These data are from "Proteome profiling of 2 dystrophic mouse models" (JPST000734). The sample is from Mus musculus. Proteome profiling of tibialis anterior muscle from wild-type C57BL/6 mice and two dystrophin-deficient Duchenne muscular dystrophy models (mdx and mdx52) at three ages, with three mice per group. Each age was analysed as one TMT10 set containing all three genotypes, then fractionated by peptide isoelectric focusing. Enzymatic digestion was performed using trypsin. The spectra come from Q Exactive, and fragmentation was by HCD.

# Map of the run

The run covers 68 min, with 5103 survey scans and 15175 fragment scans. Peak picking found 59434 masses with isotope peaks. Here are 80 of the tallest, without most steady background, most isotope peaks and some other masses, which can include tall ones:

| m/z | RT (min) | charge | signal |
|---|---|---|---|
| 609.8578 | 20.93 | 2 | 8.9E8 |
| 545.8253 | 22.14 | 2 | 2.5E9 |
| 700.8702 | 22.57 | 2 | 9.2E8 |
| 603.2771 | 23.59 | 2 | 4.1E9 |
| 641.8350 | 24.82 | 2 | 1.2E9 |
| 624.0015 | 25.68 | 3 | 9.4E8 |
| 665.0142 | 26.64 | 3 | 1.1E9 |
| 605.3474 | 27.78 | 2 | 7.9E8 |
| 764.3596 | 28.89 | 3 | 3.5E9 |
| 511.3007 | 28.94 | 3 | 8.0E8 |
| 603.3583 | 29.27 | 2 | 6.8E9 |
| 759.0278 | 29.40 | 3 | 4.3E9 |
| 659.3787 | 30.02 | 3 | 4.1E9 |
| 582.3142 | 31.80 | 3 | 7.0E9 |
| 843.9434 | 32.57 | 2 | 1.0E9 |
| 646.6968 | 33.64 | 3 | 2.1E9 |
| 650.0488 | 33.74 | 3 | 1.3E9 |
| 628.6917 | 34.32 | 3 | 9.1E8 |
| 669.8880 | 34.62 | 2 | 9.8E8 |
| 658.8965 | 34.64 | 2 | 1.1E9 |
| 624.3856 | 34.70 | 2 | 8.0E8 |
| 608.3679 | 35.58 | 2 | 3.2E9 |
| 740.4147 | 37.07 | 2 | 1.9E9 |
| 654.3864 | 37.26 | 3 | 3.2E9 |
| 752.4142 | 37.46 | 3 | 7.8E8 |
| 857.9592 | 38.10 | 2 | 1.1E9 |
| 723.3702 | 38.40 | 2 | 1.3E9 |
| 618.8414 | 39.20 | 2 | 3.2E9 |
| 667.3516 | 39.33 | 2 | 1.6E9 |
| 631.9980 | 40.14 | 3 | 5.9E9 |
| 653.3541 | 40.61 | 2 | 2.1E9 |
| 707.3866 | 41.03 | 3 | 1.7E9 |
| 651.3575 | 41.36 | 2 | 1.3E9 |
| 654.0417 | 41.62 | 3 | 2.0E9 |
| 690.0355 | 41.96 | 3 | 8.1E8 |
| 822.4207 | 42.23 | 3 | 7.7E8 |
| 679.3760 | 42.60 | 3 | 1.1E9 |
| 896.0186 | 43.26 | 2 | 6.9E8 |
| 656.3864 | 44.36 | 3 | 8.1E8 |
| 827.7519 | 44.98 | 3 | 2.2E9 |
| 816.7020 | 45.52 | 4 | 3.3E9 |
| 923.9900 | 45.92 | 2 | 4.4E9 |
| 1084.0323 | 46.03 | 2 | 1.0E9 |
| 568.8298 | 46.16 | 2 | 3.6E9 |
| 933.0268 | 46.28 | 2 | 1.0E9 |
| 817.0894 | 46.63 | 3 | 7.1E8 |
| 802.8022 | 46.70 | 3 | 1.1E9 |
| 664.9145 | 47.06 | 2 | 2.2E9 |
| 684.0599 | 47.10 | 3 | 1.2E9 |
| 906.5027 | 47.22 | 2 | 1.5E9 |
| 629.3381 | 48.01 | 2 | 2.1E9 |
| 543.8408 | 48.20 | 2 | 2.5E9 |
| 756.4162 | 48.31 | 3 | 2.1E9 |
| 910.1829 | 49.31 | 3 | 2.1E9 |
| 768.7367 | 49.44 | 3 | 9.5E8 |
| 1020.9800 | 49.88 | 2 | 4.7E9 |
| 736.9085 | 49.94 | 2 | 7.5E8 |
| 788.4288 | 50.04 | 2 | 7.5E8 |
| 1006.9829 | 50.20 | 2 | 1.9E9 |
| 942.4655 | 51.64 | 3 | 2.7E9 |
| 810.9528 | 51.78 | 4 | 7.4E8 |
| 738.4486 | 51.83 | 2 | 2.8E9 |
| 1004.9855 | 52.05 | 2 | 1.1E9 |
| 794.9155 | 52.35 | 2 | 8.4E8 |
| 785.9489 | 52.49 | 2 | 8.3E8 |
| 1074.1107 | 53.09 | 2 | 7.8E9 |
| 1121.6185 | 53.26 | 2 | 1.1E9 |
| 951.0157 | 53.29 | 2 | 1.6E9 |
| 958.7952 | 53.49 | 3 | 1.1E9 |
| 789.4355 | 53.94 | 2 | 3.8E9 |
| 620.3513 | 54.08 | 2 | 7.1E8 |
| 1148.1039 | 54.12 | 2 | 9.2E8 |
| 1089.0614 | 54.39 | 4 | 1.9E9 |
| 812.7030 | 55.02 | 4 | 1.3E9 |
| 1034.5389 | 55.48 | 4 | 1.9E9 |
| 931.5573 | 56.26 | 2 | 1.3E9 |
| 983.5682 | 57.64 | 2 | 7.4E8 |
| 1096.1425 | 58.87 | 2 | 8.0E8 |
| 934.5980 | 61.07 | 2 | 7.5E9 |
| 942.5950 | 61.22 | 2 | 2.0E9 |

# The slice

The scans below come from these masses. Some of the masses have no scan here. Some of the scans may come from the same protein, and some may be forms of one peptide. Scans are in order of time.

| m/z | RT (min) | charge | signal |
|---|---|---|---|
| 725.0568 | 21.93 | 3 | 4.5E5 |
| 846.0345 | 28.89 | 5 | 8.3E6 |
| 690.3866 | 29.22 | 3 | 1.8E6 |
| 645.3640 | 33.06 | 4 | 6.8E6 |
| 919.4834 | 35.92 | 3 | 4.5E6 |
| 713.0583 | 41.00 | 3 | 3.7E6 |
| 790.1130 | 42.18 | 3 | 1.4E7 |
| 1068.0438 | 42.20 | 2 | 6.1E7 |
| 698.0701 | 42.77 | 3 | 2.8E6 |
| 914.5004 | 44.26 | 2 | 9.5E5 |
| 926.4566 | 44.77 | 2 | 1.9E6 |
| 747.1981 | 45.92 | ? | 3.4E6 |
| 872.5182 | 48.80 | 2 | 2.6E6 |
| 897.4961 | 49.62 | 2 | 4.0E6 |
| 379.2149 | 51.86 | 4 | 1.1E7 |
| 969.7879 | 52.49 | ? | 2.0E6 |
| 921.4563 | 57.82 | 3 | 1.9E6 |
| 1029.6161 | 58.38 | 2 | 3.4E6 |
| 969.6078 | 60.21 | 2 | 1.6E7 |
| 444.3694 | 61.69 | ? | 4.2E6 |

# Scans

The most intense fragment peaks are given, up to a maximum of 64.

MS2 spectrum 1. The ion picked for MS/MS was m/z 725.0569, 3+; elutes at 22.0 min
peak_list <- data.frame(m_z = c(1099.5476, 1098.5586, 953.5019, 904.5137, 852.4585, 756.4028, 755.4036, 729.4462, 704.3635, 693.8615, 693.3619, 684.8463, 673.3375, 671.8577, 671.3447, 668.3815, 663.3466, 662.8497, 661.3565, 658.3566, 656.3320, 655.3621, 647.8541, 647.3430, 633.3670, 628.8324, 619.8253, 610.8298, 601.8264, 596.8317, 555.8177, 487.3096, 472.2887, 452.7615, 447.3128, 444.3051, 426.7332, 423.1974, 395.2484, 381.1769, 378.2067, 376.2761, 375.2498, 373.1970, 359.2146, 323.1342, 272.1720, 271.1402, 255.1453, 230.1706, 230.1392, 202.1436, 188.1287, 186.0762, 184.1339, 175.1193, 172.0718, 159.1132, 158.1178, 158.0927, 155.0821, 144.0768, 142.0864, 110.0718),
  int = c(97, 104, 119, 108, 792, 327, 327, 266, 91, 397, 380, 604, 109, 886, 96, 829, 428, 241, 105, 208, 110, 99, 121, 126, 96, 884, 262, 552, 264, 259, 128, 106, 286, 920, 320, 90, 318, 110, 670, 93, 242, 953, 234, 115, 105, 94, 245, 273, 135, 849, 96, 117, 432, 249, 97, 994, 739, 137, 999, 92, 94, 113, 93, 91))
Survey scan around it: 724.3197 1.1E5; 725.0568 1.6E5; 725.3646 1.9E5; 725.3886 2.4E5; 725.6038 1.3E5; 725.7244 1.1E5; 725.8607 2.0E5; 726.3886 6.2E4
Interpretation: (+229.16)-K(+229.16)SN(+0.98)DTSQTPPGETVPR
Probability correct: 98%
Alternatives: none in contention
Marked peaks: [(175.1193, "y(1)"), (272.1720, "y(2)"), (472.2887, "y(4)"), (658.3566, "y(6)"), (755.4036, "y(7)"), (378.2067, "y(7)^2+"), (852.4585, "y(8)"), (426.7332, "y(8)^2+"), (953.5019, "y(9)"), (395.2484, "b(3)^2+"), (904.5137, "b(4)"), (452.7615, "b(4)^2+"), (610.8298, "b(7)^2+"), (661.3565, "b(8)^2+"), (158.0927, "y(1)-NH3"), (255.1453, "y(2)-NH3"), (601.8264, "b(7)-H2O^2+"), (381.1769, "int PPGE"), (230.1706, "whole tag")]

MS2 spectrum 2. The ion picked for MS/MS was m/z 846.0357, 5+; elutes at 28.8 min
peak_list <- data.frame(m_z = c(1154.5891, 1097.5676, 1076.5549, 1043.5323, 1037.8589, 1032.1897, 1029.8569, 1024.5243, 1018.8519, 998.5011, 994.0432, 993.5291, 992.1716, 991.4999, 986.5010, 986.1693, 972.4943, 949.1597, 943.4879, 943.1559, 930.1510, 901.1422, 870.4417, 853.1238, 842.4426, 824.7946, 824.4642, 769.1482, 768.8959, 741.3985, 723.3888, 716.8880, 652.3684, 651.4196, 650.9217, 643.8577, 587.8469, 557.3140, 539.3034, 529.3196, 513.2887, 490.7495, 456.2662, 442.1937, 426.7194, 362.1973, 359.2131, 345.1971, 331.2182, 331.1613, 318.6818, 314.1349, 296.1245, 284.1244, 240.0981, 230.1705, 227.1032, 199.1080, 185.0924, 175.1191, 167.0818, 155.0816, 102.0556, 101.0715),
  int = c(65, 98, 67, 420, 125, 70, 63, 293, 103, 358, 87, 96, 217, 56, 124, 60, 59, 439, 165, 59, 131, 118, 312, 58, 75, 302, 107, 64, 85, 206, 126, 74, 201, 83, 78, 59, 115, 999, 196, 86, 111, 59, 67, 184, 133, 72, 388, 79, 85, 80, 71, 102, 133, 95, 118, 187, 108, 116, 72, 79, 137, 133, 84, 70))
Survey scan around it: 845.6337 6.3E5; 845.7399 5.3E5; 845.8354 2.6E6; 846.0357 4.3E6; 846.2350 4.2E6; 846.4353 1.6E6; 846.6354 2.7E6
Interpretation: (+229.16)-EPTPSEQVGPEGSGSAAGESRPILTEEERQEQTK(+229.16)R via the M+1 peak
Probability correct: 99%
Alternatives: none in contention
Marked peaks: [(175.1191, "y(1)"), (587.8469, "y(7)^2+"), (652.3684, "y(8)^2+"), (716.8880, "y(9)^2+"), (853.1238, "y(20)^3+"), (901.1422, "y(22)^3+"), (930.1510, "y(23)^3+"), (949.1597, "y(24)^3+"), (992.1716, "y(25)^3+"), (1024.5243, "y(26)^3+"), (1043.5323, "y(27)^3+"), (1076.5549, "y(28)^3+"), (359.2131, "b(1)"), (456.2662, "b(2)"), (557.3140, "b(3)"), (741.3985, "b(5)"), (870.4417, "b(6)"), (998.5011, "b(7)"), (1097.5676, "b(8)"), (1154.5891, "b(9)"), (643.8577, "y(8)-NH3^2+"), (539.3034, "b(3)-H2O"), (723.3888, "b(5)-H2O"), (331.2182, "a(1)"), (529.3196, "a(3)"), (842.4426, "a(6)"), (155.0816, "int GP"), (167.0818, "int PS-H2O"), (185.0924, "int PS"), (199.1080, "int PT"), (227.1032, "int PE"), (284.1244, "int GPE"), (296.1245, "int PSE-H2O"), (314.1349, "int PSE"), (442.1937, "int PSEQ"), (101.0715, "immonium Q"), (102.0556, "immonium E"), (230.1705, "whole tag")]

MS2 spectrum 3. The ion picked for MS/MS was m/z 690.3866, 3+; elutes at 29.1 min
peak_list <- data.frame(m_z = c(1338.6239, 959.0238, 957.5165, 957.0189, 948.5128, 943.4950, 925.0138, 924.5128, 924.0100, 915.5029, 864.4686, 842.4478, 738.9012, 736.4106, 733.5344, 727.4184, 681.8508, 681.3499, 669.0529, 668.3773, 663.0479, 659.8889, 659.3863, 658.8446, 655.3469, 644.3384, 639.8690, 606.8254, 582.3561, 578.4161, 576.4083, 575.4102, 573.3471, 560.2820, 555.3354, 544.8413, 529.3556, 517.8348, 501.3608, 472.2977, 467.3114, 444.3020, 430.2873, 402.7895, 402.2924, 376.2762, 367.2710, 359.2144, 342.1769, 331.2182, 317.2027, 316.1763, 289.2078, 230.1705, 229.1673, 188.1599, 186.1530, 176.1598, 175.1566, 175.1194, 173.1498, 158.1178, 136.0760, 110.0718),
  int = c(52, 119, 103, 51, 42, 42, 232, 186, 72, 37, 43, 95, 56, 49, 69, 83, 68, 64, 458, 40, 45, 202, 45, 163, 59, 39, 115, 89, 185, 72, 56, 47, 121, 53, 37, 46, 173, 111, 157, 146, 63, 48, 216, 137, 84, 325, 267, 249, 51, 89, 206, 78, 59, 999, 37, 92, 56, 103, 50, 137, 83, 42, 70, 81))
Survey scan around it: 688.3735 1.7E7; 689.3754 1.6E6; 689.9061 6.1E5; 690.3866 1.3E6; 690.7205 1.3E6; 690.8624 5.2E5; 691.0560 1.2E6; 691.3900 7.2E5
Interpretation: (+229.16)-SLVM(+15.99)DDETEAK(+229.16)K(+229.16)
Probability correct: 99%
Alternatives: none in contention
Marked peaks: [(376.2762, "y(1)"), (733.5344, "y(2)"), (367.2710, "y(2)^2+"), (402.7895, "y(3)^2+"), (467.3114, "y(4)^2+"), (517.8348, "y(5)^2+"), (582.3561, "y(6)^2+"), (639.8690, "y(7)^2+"), (317.2027, "b(1)"), (430.2873, "b(2)"), (529.3556, "b(3)"), (573.3471, "y(6)-H2O^2+"), (727.4184, "b(5)-CH4SO"), (842.4478, "b(6)-CH4SO"), (289.2078, "a(1)"), (402.2924, "a(2)"), (501.3608, "a(3)"), (669.0529, "p-CH4SO^3+"), (230.1705, "whole tag")]

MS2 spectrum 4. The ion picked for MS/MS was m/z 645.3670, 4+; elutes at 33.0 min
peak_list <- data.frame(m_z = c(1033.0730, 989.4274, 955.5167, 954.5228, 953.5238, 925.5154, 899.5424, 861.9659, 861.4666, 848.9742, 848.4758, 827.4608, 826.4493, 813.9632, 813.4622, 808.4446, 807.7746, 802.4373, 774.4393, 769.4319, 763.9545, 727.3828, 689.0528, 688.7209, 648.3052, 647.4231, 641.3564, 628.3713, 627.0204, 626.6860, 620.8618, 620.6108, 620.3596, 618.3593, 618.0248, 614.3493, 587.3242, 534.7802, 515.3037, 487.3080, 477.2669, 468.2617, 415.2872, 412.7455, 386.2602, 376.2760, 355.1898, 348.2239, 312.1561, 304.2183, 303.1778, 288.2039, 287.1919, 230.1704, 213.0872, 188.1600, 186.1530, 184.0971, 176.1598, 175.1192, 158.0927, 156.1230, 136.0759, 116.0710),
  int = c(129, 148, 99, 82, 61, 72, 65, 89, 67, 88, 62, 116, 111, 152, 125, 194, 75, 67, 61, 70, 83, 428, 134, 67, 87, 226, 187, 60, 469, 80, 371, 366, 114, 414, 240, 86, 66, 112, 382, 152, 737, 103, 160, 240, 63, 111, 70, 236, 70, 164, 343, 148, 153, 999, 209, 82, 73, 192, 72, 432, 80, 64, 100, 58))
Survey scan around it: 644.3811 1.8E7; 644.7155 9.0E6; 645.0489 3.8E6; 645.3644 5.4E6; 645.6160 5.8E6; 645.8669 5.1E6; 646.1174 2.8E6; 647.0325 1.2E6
Interpretation: (+229.16)-GK(+100.02)PDVVVK(+229.16)EDEEYK(+229.16)R
Probability correct: 90%
Alternatives: none in contention
Marked peaks: [(175.1192, "y(1)"), (348.2239, "y(3)^2+"), (412.7455, "y(4)^2+"), (953.5238, "y(5)"), (477.2669, "y(5)^2+"), (534.7802, "y(6)^2+"), (827.4608, "y(9)^2+"), (618.0248, "y(11)^3+"), (688.7209, "y(13)^3+"), (287.1919, "b(1)"), (515.3037, "b(2)"), (727.3828, "b(4)"), (826.4493, "b(5)"), (925.5154, "b(6)"), (813.4622, "b(10)^2+"), (158.0927, "y(1)-NH3"), (468.2617, "y(5)-H2O^2+"), (355.1898, "b(4)-H2O^2+"), (808.4446, "b(5)-H2O"), (487.3080, "a(2)"), (312.1561, "int PDV"), (136.0759, "immonium Y"), (230.1704, "whole tag"), (618.3593, "y(11)^3+ iso1"), (689.0528, "y(13)^3+ iso1"), (813.9632, "b(10)^2+ iso1")]

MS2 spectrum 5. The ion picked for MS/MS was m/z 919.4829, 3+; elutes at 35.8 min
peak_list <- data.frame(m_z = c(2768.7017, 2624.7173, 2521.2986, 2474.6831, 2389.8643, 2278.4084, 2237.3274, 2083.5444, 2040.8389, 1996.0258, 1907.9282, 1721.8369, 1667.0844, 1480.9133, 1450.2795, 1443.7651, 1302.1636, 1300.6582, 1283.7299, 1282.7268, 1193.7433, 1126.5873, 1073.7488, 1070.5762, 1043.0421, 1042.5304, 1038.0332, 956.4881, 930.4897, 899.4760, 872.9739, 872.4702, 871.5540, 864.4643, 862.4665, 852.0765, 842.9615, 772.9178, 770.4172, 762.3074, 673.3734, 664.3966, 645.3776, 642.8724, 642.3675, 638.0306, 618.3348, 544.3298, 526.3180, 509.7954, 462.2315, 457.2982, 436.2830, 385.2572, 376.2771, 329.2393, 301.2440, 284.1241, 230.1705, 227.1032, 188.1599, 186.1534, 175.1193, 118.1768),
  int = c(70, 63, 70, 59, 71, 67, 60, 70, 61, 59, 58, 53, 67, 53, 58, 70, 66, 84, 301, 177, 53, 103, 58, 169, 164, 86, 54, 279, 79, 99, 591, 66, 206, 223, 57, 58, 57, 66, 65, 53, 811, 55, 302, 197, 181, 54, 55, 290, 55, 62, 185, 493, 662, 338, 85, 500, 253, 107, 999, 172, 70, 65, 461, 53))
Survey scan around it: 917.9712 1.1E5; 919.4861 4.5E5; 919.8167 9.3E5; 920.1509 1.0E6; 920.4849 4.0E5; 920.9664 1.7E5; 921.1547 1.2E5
Interpretation: (+229.16)-VQSEPEGLGSTC(+57.02)PAAGDK(+229.16)EPLR
Probability correct: 99%
Alternatives: none in contention
Marked peaks: [(175.1193, "y(1)"), (385.2572, "y(3)"), (871.5540, "y(5)"), (436.2830, "y(5)^2+"), (1282.7268, "y(10)"), (1042.5304, "y(18)^2+"), (329.2393, "b(1)"), (457.2982, "b(2)"), (544.3298, "b(3)"), (673.3734, "b(4)"), (770.4172, "b(5)"), (899.4760, "b(6)"), (956.4881, "b(7)"), (1126.5873, "b(9)"), (526.3180, "b(3)-H2O"), (301.2440, "a(1)"), (645.3776, "a(4)"), (227.1032, "int EP"), (284.1241, "int PEG"), (230.1705, "whole tag")]

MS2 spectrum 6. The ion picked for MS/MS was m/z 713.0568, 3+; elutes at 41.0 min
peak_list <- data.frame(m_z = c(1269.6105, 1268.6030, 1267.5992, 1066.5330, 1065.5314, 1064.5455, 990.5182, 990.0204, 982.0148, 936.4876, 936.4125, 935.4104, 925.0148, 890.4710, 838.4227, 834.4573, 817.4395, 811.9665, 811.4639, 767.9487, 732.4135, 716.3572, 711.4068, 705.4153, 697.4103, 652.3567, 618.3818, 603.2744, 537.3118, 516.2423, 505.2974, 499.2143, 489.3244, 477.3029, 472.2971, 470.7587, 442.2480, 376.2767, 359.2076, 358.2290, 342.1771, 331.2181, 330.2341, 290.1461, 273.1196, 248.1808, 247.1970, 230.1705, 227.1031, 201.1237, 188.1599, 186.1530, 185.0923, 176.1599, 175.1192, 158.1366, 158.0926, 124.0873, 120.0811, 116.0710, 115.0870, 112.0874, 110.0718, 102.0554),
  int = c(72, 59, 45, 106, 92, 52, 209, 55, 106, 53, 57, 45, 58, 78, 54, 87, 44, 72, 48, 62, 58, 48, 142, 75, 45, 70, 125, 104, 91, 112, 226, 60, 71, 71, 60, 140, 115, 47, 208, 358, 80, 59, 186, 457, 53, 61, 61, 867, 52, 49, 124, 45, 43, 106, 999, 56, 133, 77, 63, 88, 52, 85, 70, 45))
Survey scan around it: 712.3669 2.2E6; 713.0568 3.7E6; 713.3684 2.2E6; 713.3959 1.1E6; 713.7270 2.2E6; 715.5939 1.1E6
Interpretation: (+229.16)-QFLSETEK(+229.16)LSPEDR
Probability correct: 99%
Alternatives: none in contention
Marked peaks: [(175.1192, "y(1)"), (290.1461, "y(2)"), (516.2423, "y(4)"), (603.2744, "y(5)"), (716.3572, "y(6)"), (537.3118, "y(7)^2+"), (652.3567, "y(9)^2+"), (890.4710, "y(13)^2+"), (358.2290, "b(1)"), (505.2974, "b(2)"), (618.3818, "b(3)"), (705.4153, "b(4)"), (834.4573, "b(5)"), (1064.5455, "b(7)"), (711.4068, "b(8)^2+"), (767.9487, "b(9)^2+"), (811.4639, "b(10)^2+"), (158.0926, "y(1)-NH3"), (273.1196, "y(2)-NH3"), (499.2143, "y(4)-NH3"), (330.2341, "a(1)"), (477.3029, "a(2)"), (185.0923, "int SP"), (201.1237, "int LS"), (227.1031, "int PE"), (102.0554, "immonium E"), (112.0874, "immonium R-NH3"), (120.0811, "immonium F"), (230.1705, "whole tag"), (811.9665, "b(10)^2+ iso1")]

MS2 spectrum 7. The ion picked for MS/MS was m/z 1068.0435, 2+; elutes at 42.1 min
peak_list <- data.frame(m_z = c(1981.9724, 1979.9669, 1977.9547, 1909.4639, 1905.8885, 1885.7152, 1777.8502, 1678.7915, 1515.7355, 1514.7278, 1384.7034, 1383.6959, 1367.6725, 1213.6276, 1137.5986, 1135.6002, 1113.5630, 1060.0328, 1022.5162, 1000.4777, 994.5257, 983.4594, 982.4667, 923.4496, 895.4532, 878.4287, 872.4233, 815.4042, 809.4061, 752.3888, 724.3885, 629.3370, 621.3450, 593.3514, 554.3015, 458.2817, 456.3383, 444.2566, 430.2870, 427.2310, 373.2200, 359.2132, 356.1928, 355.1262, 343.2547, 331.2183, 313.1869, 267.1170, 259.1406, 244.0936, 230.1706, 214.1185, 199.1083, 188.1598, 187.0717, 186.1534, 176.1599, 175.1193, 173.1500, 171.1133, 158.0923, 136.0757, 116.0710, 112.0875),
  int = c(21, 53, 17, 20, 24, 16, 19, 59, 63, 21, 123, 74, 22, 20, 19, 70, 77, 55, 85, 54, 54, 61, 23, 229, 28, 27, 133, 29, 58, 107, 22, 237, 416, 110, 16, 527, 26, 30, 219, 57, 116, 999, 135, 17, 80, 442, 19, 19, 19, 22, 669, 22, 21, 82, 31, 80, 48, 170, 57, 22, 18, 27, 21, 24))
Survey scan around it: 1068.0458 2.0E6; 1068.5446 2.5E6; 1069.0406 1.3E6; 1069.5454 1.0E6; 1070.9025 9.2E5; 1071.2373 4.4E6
Interpretation: (+229.16)-EVYMGNVIQGGEGQAPTR
Probability correct: 99%
Alternatives: none in contention
Marked peaks: [(175.1193, "y(1)"), (373.2200, "y(3)"), (444.2566, "y(4)"), (629.3370, "y(6)"), (815.4042, "y(8)"), (872.4233, "y(9)"), (1000.4777, "y(10)"), (1113.5630, "y(11)"), (1383.6959, "y(14)"), (1514.7278, "y(15)"), (359.2132, "b(1)"), (458.2817, "b(2)"), (621.3450, "b(3)"), (752.3888, "b(4)"), (809.4061, "b(5)"), (923.4496, "b(6)"), (1022.5162, "b(7)"), (1135.6002, "b(8)"), (158.0923, "y(1)-NH3"), (259.1406, "y(2)-NH3"), (356.1928, "y(3)-NH3"), (427.2310, "y(4)-NH3"), (554.3015, "y(5)-H2O"), (982.4667, "y(10)-H2O"), (983.4594, "y(10)-NH3"), (331.2183, "a(1)"), (430.2870, "a(2)"), (593.3514, "a(3)"), (724.3885, "a(4)"), (895.4532, "a(6)"), (994.5257, "a(7)"), (171.1133, "int PT-CO"), (187.0717, "int GE"), (199.1083, "int PT"), (214.1185, "int NV"), (244.0936, "int GGE"), (112.0875, "immonium R-NH3"), (136.0757, "immonium Y"), (230.1706, "whole tag"), (1384.7034, "y(14) iso1")]

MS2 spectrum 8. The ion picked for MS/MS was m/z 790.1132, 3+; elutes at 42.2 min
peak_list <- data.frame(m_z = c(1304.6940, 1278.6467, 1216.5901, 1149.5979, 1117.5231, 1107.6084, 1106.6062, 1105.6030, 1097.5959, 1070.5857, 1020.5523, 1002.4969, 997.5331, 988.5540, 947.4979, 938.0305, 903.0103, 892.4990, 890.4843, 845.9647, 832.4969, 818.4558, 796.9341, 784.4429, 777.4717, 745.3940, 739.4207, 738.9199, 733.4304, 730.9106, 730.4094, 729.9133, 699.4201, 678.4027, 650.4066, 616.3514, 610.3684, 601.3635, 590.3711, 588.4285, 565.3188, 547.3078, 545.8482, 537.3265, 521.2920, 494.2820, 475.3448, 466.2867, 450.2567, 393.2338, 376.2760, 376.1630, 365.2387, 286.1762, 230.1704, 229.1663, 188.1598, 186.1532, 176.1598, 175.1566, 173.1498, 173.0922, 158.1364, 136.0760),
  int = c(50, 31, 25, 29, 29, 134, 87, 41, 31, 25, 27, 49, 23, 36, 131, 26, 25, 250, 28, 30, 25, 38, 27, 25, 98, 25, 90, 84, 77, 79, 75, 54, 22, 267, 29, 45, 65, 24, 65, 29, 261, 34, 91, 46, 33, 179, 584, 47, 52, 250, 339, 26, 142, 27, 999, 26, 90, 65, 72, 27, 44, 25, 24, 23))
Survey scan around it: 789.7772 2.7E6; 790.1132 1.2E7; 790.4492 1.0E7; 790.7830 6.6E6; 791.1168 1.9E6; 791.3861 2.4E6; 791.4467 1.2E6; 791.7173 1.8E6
Interpretation: (+229.16)-YTALVDQEEK(+229.16)E(+14.02)DVK(+229.16)
Probability correct: 90%
Alternatives: none in contention
Marked peaks: [(376.2760, "y(1)"), (475.3448, "y(2)"), (590.3711, "y(3)"), (733.4304, "y(4)"), (545.8482, "y(5)^2+"), (610.3684, "y(6)^2+"), (738.9199, "y(8)^2+"), (845.9647, "y(10)^2+"), (938.0305, "y(12)^2+"), (988.5540, "y(13)^2+"), (393.2338, "b(1)"), (494.2820, "b(2)"), (565.3188, "b(3)"), (678.4027, "b(4)"), (777.4717, "b(5)"), (892.4990, "b(6)"), (1020.5523, "b(7)"), (1149.5979, "b(8)"), (1278.6467, "b(9)"), (818.4558, "b(10)^2+"), (947.4979, "b(12)^2+"), (601.3635, "y(6)-H2O^2+"), (729.9133, "y(8)-H2O^2+"), (730.4094, "y(8)-NH3^2+"), (547.3078, "b(3)-H2O"), (365.2387, "a(1)"), (466.2867, "a(2)"), (537.3265, "a(3)"), (650.4066, "a(4)"), (784.4429, "p-NH3^3+"), (173.0922, "int TA"), (286.1762, "int TAL"), (616.3514, "int EEK(+229.16)"), (745.3940, "int EK(+229.16)E(+14.02)D"), (136.0760, "immonium Y"), (230.1704, "whole tag"), (730.9106, "y(8)-NH3^2+ iso1"), (739.4207, "y(8)^2+ iso1")]

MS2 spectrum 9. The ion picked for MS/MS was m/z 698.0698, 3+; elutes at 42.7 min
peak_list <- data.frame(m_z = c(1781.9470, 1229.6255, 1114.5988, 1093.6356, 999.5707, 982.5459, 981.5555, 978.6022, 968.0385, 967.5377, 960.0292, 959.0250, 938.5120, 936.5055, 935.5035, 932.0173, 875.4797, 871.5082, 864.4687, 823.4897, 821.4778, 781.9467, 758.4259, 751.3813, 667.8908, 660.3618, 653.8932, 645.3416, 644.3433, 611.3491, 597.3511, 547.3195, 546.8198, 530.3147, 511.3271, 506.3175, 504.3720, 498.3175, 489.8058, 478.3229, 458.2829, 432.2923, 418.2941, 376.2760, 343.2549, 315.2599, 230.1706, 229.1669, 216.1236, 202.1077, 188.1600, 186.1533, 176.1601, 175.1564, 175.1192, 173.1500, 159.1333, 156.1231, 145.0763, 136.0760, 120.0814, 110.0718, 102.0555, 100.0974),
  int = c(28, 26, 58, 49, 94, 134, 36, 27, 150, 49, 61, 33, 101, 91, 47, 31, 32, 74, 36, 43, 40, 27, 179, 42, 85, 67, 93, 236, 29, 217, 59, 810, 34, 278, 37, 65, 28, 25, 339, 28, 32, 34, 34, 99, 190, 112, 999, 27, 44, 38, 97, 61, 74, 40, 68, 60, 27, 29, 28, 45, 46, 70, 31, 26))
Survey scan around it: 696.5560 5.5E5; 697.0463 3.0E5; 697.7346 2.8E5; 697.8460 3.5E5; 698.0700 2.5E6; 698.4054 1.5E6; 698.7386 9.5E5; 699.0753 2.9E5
Interpretation: (+229.16)-LYK(+229.16)DDQLLDD(-18.01)GK(+229.16)
Probability correct: 90%
Alternatives: none in contention
Marked peaks: [(376.2760, "y(1)"), (530.3147, "y(3)"), (645.3416, "y(4)"), (758.4259, "y(5)"), (871.5082, "y(6)"), (999.5707, "y(7)"), (1114.5988, "y(8)"), (1229.6255, "y(9)"), (875.4797, "y(11)^2+"), (343.2549, "b(1)"), (506.3175, "b(2)"), (432.2923, "b(3)^2+"), (978.6022, "b(4)"), (489.8058, "b(4)^2+"), (1093.6356, "b(5)"), (547.3195, "b(5)^2+"), (611.3491, "b(6)^2+"), (667.8908, "b(7)^2+"), (781.9467, "b(9)^2+"), (981.5555, "y(7)-H2O"), (982.5459, "y(7)-NH3"), (315.2599, "a(1)"), (478.3229, "a(2)"), (751.3813, "int YK(+229.16)DD"), (136.0760, "immonium Y"), (230.1706, "whole tag")]

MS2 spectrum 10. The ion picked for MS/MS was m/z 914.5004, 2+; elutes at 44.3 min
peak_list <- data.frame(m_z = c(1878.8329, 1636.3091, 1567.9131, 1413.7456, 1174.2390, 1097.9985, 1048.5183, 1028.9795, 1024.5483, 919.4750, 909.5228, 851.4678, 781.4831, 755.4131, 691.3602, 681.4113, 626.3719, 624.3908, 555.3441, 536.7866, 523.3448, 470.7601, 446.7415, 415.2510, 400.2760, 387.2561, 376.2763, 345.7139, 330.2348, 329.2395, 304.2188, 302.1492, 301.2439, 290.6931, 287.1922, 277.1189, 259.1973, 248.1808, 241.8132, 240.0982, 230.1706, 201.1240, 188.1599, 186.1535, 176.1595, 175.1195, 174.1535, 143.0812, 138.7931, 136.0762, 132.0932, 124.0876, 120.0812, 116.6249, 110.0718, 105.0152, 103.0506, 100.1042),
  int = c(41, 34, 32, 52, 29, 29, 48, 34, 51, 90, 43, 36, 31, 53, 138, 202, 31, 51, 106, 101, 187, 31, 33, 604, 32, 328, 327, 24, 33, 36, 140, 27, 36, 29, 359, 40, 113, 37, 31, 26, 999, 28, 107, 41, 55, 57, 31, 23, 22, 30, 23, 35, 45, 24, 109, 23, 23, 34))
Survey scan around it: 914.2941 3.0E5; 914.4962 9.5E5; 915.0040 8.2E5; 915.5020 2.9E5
Interpretation: (+229.16)-GQP(+15.99)YIDEVGTFK(+229.16)
Probability correct: 75%
Alternatives: none in contention
Marked peaks: [(376.2763, "y(1)"), (523.3448, "y(2)"), (624.3908, "y(3)"), (681.4113, "y(4)"), (909.5228, "y(6)"), (1024.5483, "y(7)"), (1413.7456, "y(10)"), (287.1922, "b(1)"), (415.2510, "b(2)"), (691.3602, "b(4)"), (919.4750, "b(6)"), (1048.5183, "b(7)"), (259.1973, "a(1)"), (387.2561, "a(2)"), (277.1189, "int P(+15.99)Y"), (120.0812, "immonium F"), (136.0762, "immonium Y"), (230.1706, "whole tag")]

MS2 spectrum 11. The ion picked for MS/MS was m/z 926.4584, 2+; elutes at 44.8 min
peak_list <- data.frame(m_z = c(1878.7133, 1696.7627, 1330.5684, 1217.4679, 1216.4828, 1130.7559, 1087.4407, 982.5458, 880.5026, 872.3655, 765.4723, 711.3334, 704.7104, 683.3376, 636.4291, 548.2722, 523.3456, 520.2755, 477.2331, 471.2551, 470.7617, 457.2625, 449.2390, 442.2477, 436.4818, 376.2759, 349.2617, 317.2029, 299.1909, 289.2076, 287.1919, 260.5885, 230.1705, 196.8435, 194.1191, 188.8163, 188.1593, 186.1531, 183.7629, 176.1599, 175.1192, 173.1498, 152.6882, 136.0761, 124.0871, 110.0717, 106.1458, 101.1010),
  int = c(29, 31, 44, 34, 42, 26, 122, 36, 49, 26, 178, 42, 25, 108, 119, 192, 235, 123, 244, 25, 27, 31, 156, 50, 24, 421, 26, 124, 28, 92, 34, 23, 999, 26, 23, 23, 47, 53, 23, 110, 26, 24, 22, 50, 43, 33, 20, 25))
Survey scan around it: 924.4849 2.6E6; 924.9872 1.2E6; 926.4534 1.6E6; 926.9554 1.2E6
Interpretation: (+229.16)-SC(+57.02)AYC(+57.02)TDELFK(+229.16)
Probability correct: 99%
Alternatives: none in contention
Marked peaks: [(376.2759, "y(1)"), (523.3456, "y(2)"), (636.4291, "y(3)"), (765.4723, "y(4)"), (880.5026, "y(5)"), (317.2029, "b(1)"), (477.2331, "b(2)"), (548.2722, "b(3)"), (711.3334, "b(4)"), (1087.4407, "b(7)"), (1216.4828, "b(8)"), (289.2076, "a(1)"), (449.2390, "a(2)"), (520.2755, "a(3)"), (683.3376, "a(4)"), (136.0761, "immonium Y"), (230.1705, "whole tag")]

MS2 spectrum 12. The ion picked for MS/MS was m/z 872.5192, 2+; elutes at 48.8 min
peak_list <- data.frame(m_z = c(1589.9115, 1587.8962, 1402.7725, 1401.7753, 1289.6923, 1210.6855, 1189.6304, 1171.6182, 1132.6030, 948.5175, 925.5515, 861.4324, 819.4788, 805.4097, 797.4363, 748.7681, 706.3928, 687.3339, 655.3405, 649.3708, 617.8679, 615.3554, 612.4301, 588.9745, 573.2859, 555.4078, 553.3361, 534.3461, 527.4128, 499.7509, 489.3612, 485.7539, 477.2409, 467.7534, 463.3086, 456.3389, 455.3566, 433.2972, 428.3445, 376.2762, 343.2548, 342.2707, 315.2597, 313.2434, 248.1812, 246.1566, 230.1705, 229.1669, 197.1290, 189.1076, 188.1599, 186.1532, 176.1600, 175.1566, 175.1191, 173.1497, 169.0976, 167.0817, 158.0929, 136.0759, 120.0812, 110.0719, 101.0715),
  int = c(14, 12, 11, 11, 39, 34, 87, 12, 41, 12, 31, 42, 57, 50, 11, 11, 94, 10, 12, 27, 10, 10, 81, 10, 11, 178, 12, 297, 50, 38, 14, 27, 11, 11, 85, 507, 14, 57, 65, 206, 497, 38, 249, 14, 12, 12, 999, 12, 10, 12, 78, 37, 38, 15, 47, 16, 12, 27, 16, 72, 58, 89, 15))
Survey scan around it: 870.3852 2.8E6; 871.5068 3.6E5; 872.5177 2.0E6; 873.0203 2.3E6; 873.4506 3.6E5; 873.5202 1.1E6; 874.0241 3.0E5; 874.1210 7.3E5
Interpretation: (+229.16)-ILVGPSEIGDASK(+229.16)
Probability correct: 99%
Alternatives: none in contention
Marked peaks: [(376.2762, "y(1)"), (463.3086, "y(2)"), (534.3461, "y(3)"), (649.3708, "y(4)"), (706.3928, "y(5)"), (819.4788, "y(6)"), (948.5175, "y(7)"), (1132.6030, "y(9)"), (1189.6304, "y(10)"), (1401.7753, "y(12)"), (343.2548, "b(1)"), (456.3389, "b(2)"), (555.4078, "b(3)"), (612.4301, "b(4)"), (925.5515, "b(7)"), (1210.6855, "b(10)"), (1171.6182, "y(10)-H2O"), (315.2597, "a(1)"), (428.3445, "a(2)"), (527.4128, "a(3)"), (230.1705, "whole tag"), (1402.7725, "y(12) iso1")]

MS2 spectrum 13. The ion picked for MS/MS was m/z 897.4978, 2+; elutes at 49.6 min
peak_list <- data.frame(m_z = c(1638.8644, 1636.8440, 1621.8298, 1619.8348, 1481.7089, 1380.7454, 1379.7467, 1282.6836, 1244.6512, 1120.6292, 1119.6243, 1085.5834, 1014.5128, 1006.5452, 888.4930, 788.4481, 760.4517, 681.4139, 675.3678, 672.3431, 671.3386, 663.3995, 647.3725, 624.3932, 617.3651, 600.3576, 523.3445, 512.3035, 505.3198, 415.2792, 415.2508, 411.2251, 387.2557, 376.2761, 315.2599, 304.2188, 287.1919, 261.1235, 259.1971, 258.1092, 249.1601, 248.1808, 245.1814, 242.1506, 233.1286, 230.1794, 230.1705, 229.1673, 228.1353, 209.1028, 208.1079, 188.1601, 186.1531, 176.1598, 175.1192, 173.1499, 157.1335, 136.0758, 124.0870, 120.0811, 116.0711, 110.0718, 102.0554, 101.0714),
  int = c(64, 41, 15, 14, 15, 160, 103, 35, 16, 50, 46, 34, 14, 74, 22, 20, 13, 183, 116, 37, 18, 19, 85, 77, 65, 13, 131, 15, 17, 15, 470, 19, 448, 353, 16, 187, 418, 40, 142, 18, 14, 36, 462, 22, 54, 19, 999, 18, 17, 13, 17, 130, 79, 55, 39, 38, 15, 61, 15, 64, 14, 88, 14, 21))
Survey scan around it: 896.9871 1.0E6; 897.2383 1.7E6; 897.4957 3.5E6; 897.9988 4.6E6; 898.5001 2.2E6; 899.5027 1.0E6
Interpretation: (+229.16)-GQPYID(-18.01)EVGTFK(+229.16)
Probability correct: 70%
Alternatives: (+229.16)-GQPYIDE(-18.01)VGTFK(+229.16) [15%]
The site of the modification is ambiguous.
Marked peaks for the leading candidate: [(376.2761, "y(1)"), (523.3445, "y(2)"), (624.3932, "y(3)"), (681.4139, "y(4)"), (1006.5452, "y(7)"), (1119.6243, "y(8)"), (1282.6836, "y(9)"), (1379.7467, "y(10)"), (287.1919, "b(1)"), (415.2508, "b(2)"), (512.3035, "b(3)"), (675.3678, "b(4)"), (788.4481, "b(5)"), (1014.5128, "b(7)"), (663.3995, "y(4)-H2O"), (259.1971, "a(1)"), (387.2557, "a(2)"), (647.3725, "a(4)"), (760.4517, "a(5)"), (888.4930, "p-H2O^2+"), (233.1286, "int PY-CO"), (261.1235, "int PY"), (101.0714, "immonium Q"), (102.0554, "immonium E"), (120.0811, "immonium F"), (136.0758, "immonium Y"), (230.1705, "whole tag"), (1120.6292, "y(8) iso1"), (1380.7454, "y(10) iso1")]

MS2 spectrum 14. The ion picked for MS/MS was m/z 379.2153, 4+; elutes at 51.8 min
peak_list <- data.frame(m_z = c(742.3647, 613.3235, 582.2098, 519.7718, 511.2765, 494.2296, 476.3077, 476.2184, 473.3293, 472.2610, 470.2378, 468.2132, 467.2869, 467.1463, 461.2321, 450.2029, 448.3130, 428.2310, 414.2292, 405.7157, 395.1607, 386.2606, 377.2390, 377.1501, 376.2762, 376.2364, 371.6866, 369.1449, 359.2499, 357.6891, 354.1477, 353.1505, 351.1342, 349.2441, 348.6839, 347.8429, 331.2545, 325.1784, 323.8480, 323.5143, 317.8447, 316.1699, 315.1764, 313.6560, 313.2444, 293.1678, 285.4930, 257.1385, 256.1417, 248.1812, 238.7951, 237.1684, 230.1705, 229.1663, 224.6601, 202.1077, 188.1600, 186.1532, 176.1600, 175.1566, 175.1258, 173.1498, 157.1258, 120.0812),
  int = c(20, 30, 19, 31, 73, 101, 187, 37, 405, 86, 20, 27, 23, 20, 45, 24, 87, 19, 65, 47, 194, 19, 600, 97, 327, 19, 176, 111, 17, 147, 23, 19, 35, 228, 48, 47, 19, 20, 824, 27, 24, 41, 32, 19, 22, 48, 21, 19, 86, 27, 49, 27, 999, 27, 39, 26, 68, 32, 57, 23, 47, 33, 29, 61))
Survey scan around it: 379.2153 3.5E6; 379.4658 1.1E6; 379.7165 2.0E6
Interpretation: (+229.16)-FVVELADPK(+229.16) and a calcium ion in place of two protons (+37.947 Da), position not fixed by the fragments
Probability correct: 90%
Alternatives: none in contention
Marked peaks: [(376.2762, "y(1)"), (473.3293, "y(2)"), (237.1684, "y(2)^2+"), (470.2378, "y(6)^2+"), (519.7718, "y(7)^2+"), (377.2390, "b(1)"), (476.3077, "b(2)"), (742.3647, "b(4)"), (359.2499, "y(1)-NH3"), (461.2321, "y(6)-H2O^2+"), (349.2441, "a(1)"), (448.3130, "a(2)"), (467.1463, "int E(+37.95)LAD"), (120.0812, "immonium F"), (230.1705, "whole tag")]

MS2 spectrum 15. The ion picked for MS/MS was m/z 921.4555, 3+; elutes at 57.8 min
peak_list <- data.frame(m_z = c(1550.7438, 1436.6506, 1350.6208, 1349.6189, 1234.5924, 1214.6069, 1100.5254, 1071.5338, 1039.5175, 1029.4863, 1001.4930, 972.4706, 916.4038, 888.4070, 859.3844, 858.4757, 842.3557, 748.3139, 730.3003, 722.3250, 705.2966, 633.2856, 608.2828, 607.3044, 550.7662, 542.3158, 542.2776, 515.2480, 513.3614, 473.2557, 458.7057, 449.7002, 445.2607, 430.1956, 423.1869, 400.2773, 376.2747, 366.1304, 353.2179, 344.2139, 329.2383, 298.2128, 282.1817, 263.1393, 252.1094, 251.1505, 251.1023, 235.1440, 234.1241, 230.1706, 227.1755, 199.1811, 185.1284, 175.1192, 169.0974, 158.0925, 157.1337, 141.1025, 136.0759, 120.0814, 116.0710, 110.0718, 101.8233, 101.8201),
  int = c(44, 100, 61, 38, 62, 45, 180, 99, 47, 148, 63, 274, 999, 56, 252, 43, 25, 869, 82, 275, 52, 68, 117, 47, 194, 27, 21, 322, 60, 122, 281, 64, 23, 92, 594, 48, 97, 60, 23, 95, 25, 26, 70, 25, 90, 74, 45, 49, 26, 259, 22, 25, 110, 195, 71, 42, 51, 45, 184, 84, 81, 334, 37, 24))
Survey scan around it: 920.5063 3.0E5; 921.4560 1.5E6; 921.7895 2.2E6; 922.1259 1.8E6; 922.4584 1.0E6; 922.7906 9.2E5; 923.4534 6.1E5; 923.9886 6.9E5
Interpretation: (+229.16)-NEC(+57.02)DPALALLSDYVLHNSNTMR
Probability correct: 99%
Alternatives: none in contention
Marked peaks: [(175.1192, "y(1)"), (608.2828, "y(5)"), (722.3250, "y(6)"), (859.3844, "y(7)"), (430.1956, "y(7)^2+"), (972.4706, "y(8)"), (1071.5338, "y(9)"), (1234.5924, "y(10)"), (1349.6189, "y(11)"), (1436.6506, "y(12)"), (344.2139, "b(1)"), (473.2557, "b(2)"), (633.2856, "b(3)"), (748.3139, "b(4)"), (916.4038, "b(6)"), (1029.4863, "b(7)"), (1100.5254, "b(8)"), (158.0925, "y(1)-NH3"), (705.2966, "y(6)-NH3"), (842.3557, "y(7)-NH3"), (730.3003, "b(4)-H2O"), (445.2607, "a(2)"), (888.4070, "a(6)"), (1001.4930, "a(7)"), (141.1025, "int PA-CO"), (157.1337, "int AL-CO"), (169.0974, "int PA"), (185.1284, "int AL"), (199.1811, "int LL-CO"), (227.1755, "int LL"), (235.1440, "int YV-CO"), (251.1505, "int LH"), (252.1094, "int HN"), (263.1393, "int YV"), (282.1817, "int PAL"), (298.2128, "int LAL"), (353.2179, "int PALA"), (366.1304, "int SDY"), (110.0718, "immonium H"), (136.0759, "immonium Y"), (230.1706, "whole tag"), (1350.6208, "y(11) iso1")]

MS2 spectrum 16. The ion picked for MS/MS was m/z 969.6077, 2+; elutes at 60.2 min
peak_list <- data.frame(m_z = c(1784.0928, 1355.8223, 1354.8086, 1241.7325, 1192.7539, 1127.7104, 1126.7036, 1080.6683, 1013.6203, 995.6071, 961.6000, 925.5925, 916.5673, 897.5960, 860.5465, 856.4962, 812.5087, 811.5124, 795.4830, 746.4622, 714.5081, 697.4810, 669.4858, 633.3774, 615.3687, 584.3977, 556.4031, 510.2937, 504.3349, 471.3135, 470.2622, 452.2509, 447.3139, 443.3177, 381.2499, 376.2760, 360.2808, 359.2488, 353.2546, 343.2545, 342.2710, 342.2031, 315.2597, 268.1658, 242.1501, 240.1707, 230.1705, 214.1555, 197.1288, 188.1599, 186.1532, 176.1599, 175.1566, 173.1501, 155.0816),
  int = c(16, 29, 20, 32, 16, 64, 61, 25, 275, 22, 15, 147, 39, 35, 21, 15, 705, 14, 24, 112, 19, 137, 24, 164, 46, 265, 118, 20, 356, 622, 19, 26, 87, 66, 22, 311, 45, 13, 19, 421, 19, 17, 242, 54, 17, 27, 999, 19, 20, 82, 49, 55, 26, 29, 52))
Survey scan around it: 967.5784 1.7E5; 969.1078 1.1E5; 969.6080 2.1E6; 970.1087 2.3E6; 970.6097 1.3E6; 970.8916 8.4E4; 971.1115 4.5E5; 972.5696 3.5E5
Interpretation: (+229.16)-IQLLDLPGIIEGAK(+229.16)
Probability correct: 99%
Alternatives: none in contention
Marked peaks: [(376.2760, "y(1)"), (447.3139, "y(2)"), (504.3349, "y(3)"), (633.3774, "y(4)"), (746.4622, "y(5)"), (916.5673, "y(7)"), (1013.6203, "y(8)"), (1126.7036, "y(9)"), (1241.7325, "y(10)"), (1354.8086, "y(11)"), (343.2545, "b(1)"), (471.3135, "b(2)"), (584.3977, "b(3)"), (697.4810, "b(4)"), (812.5087, "b(5)"), (925.5925, "b(6)"), (1192.7539, "b(9)"), (359.2488, "y(1)-NH3"), (615.3687, "y(4)-H2O"), (995.6071, "y(8)-H2O"), (795.4830, "b(5)-NH3"), (315.2597, "a(1)"), (443.3177, "a(2)"), (556.4031, "a(3)"), (669.4858, "a(4)"), (897.5960, "a(6)"), (155.0816, "int PG"), (214.1555, "int QL-CO"), (242.1501, "int QL"), (268.1658, "int LPG"), (342.2031, "int LLD"), (381.2499, "int LPGI"), (470.2622, "int QLLD"), (510.2937, "int PGIIE"), (230.1705, "whole tag"), (1127.7104, "y(9) iso1"), (1355.8223, "y(11) iso1")]

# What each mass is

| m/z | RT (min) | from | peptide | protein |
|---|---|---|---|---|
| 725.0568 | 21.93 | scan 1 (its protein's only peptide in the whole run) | (+229.16)-K(+229.16)SN(+0.98)DTSQTPPGETVPR | Cast (rests on one peptide) |
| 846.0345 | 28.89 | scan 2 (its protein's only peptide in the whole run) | (+229.16)-EPTPSEQVGPEGSGSAAGESRPILTEEERQEQTK(+229.16)R via the M+1 peak | Ubxn1 (rests on one peptide) |
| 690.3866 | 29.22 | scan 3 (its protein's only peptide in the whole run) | (+229.16)-SLVM(+15.99)DDETEAK(+229.16)K(+229.16) | Nexn (rests on one peptide) |
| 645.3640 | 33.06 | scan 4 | (+229.16)-GK(+100.02)PDVVVK(+229.16)EDEEYK(+229.16)R | Acat1 |
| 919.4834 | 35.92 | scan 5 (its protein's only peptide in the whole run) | (+229.16)-VQSEPEGLGSTC(+57.02)PAAGDK(+229.16)EPLR | Pxn (rests on one peptide) |
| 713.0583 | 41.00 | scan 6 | (+229.16)-QFLSETEK(+229.16)LSPEDR | Uchl1 |
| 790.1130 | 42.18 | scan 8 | (+229.16)-YTALVDQEEK(+229.16)E(+14.02)DVK(+229.16) | Atp5pd |
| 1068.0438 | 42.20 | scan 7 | (+229.16)-EVYMGNVIQGGEGQAPTR | Acat1 |
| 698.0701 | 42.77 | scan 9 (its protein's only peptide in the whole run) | (+229.16)-LYK(+229.16)DDQLLDD(-18.01)GK(+229.16) | Elob (rests on one peptide) |
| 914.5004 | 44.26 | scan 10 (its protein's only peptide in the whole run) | (+229.16)-GQP(+15.99)YIDEVGTFK(+229.16) (uncertain) | Mpz, if the peptide is right (rests on one peptide) |
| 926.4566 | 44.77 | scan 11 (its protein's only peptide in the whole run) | (+229.16)-SC(+57.02)AYC(+57.02)TDELFK(+229.16) | Itgb4 (rests on one peptide) |
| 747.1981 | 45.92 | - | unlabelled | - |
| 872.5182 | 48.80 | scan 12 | (+229.16)-ILVGPSEIGDASK(+229.16) | Flnc |
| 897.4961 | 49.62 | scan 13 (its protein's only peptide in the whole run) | (+229.16)-GQPYID(-18.01)EVGTFK(+229.16) (site uncertain) | Mpz (rests on one peptide) |
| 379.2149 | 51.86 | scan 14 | (+229.16)-FVVELADPK(+229.16), carrying a calcium ion in place of two protons (+37.947 Da) at an undetermined site | Mybpc1 |
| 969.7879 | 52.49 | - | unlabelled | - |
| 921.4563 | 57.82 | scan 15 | (+229.16)-NEC(+57.02)DPALALLSDYVLHNSNTMR | Psmd2 |
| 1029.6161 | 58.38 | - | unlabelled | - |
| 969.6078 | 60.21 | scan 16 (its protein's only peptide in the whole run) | (+229.16)-IQLLDLPGIIEGAK(+229.16) | Drg1 (rests on one peptide) |
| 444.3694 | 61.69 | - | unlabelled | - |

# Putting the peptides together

- Scans 4 and 7: 2 peptides of Acetyl-CoA acetyltransferase, mitochondrial (Acat1, Q8QZT1). These scans cover residues 85-102 and 241-255 of its 424 residues.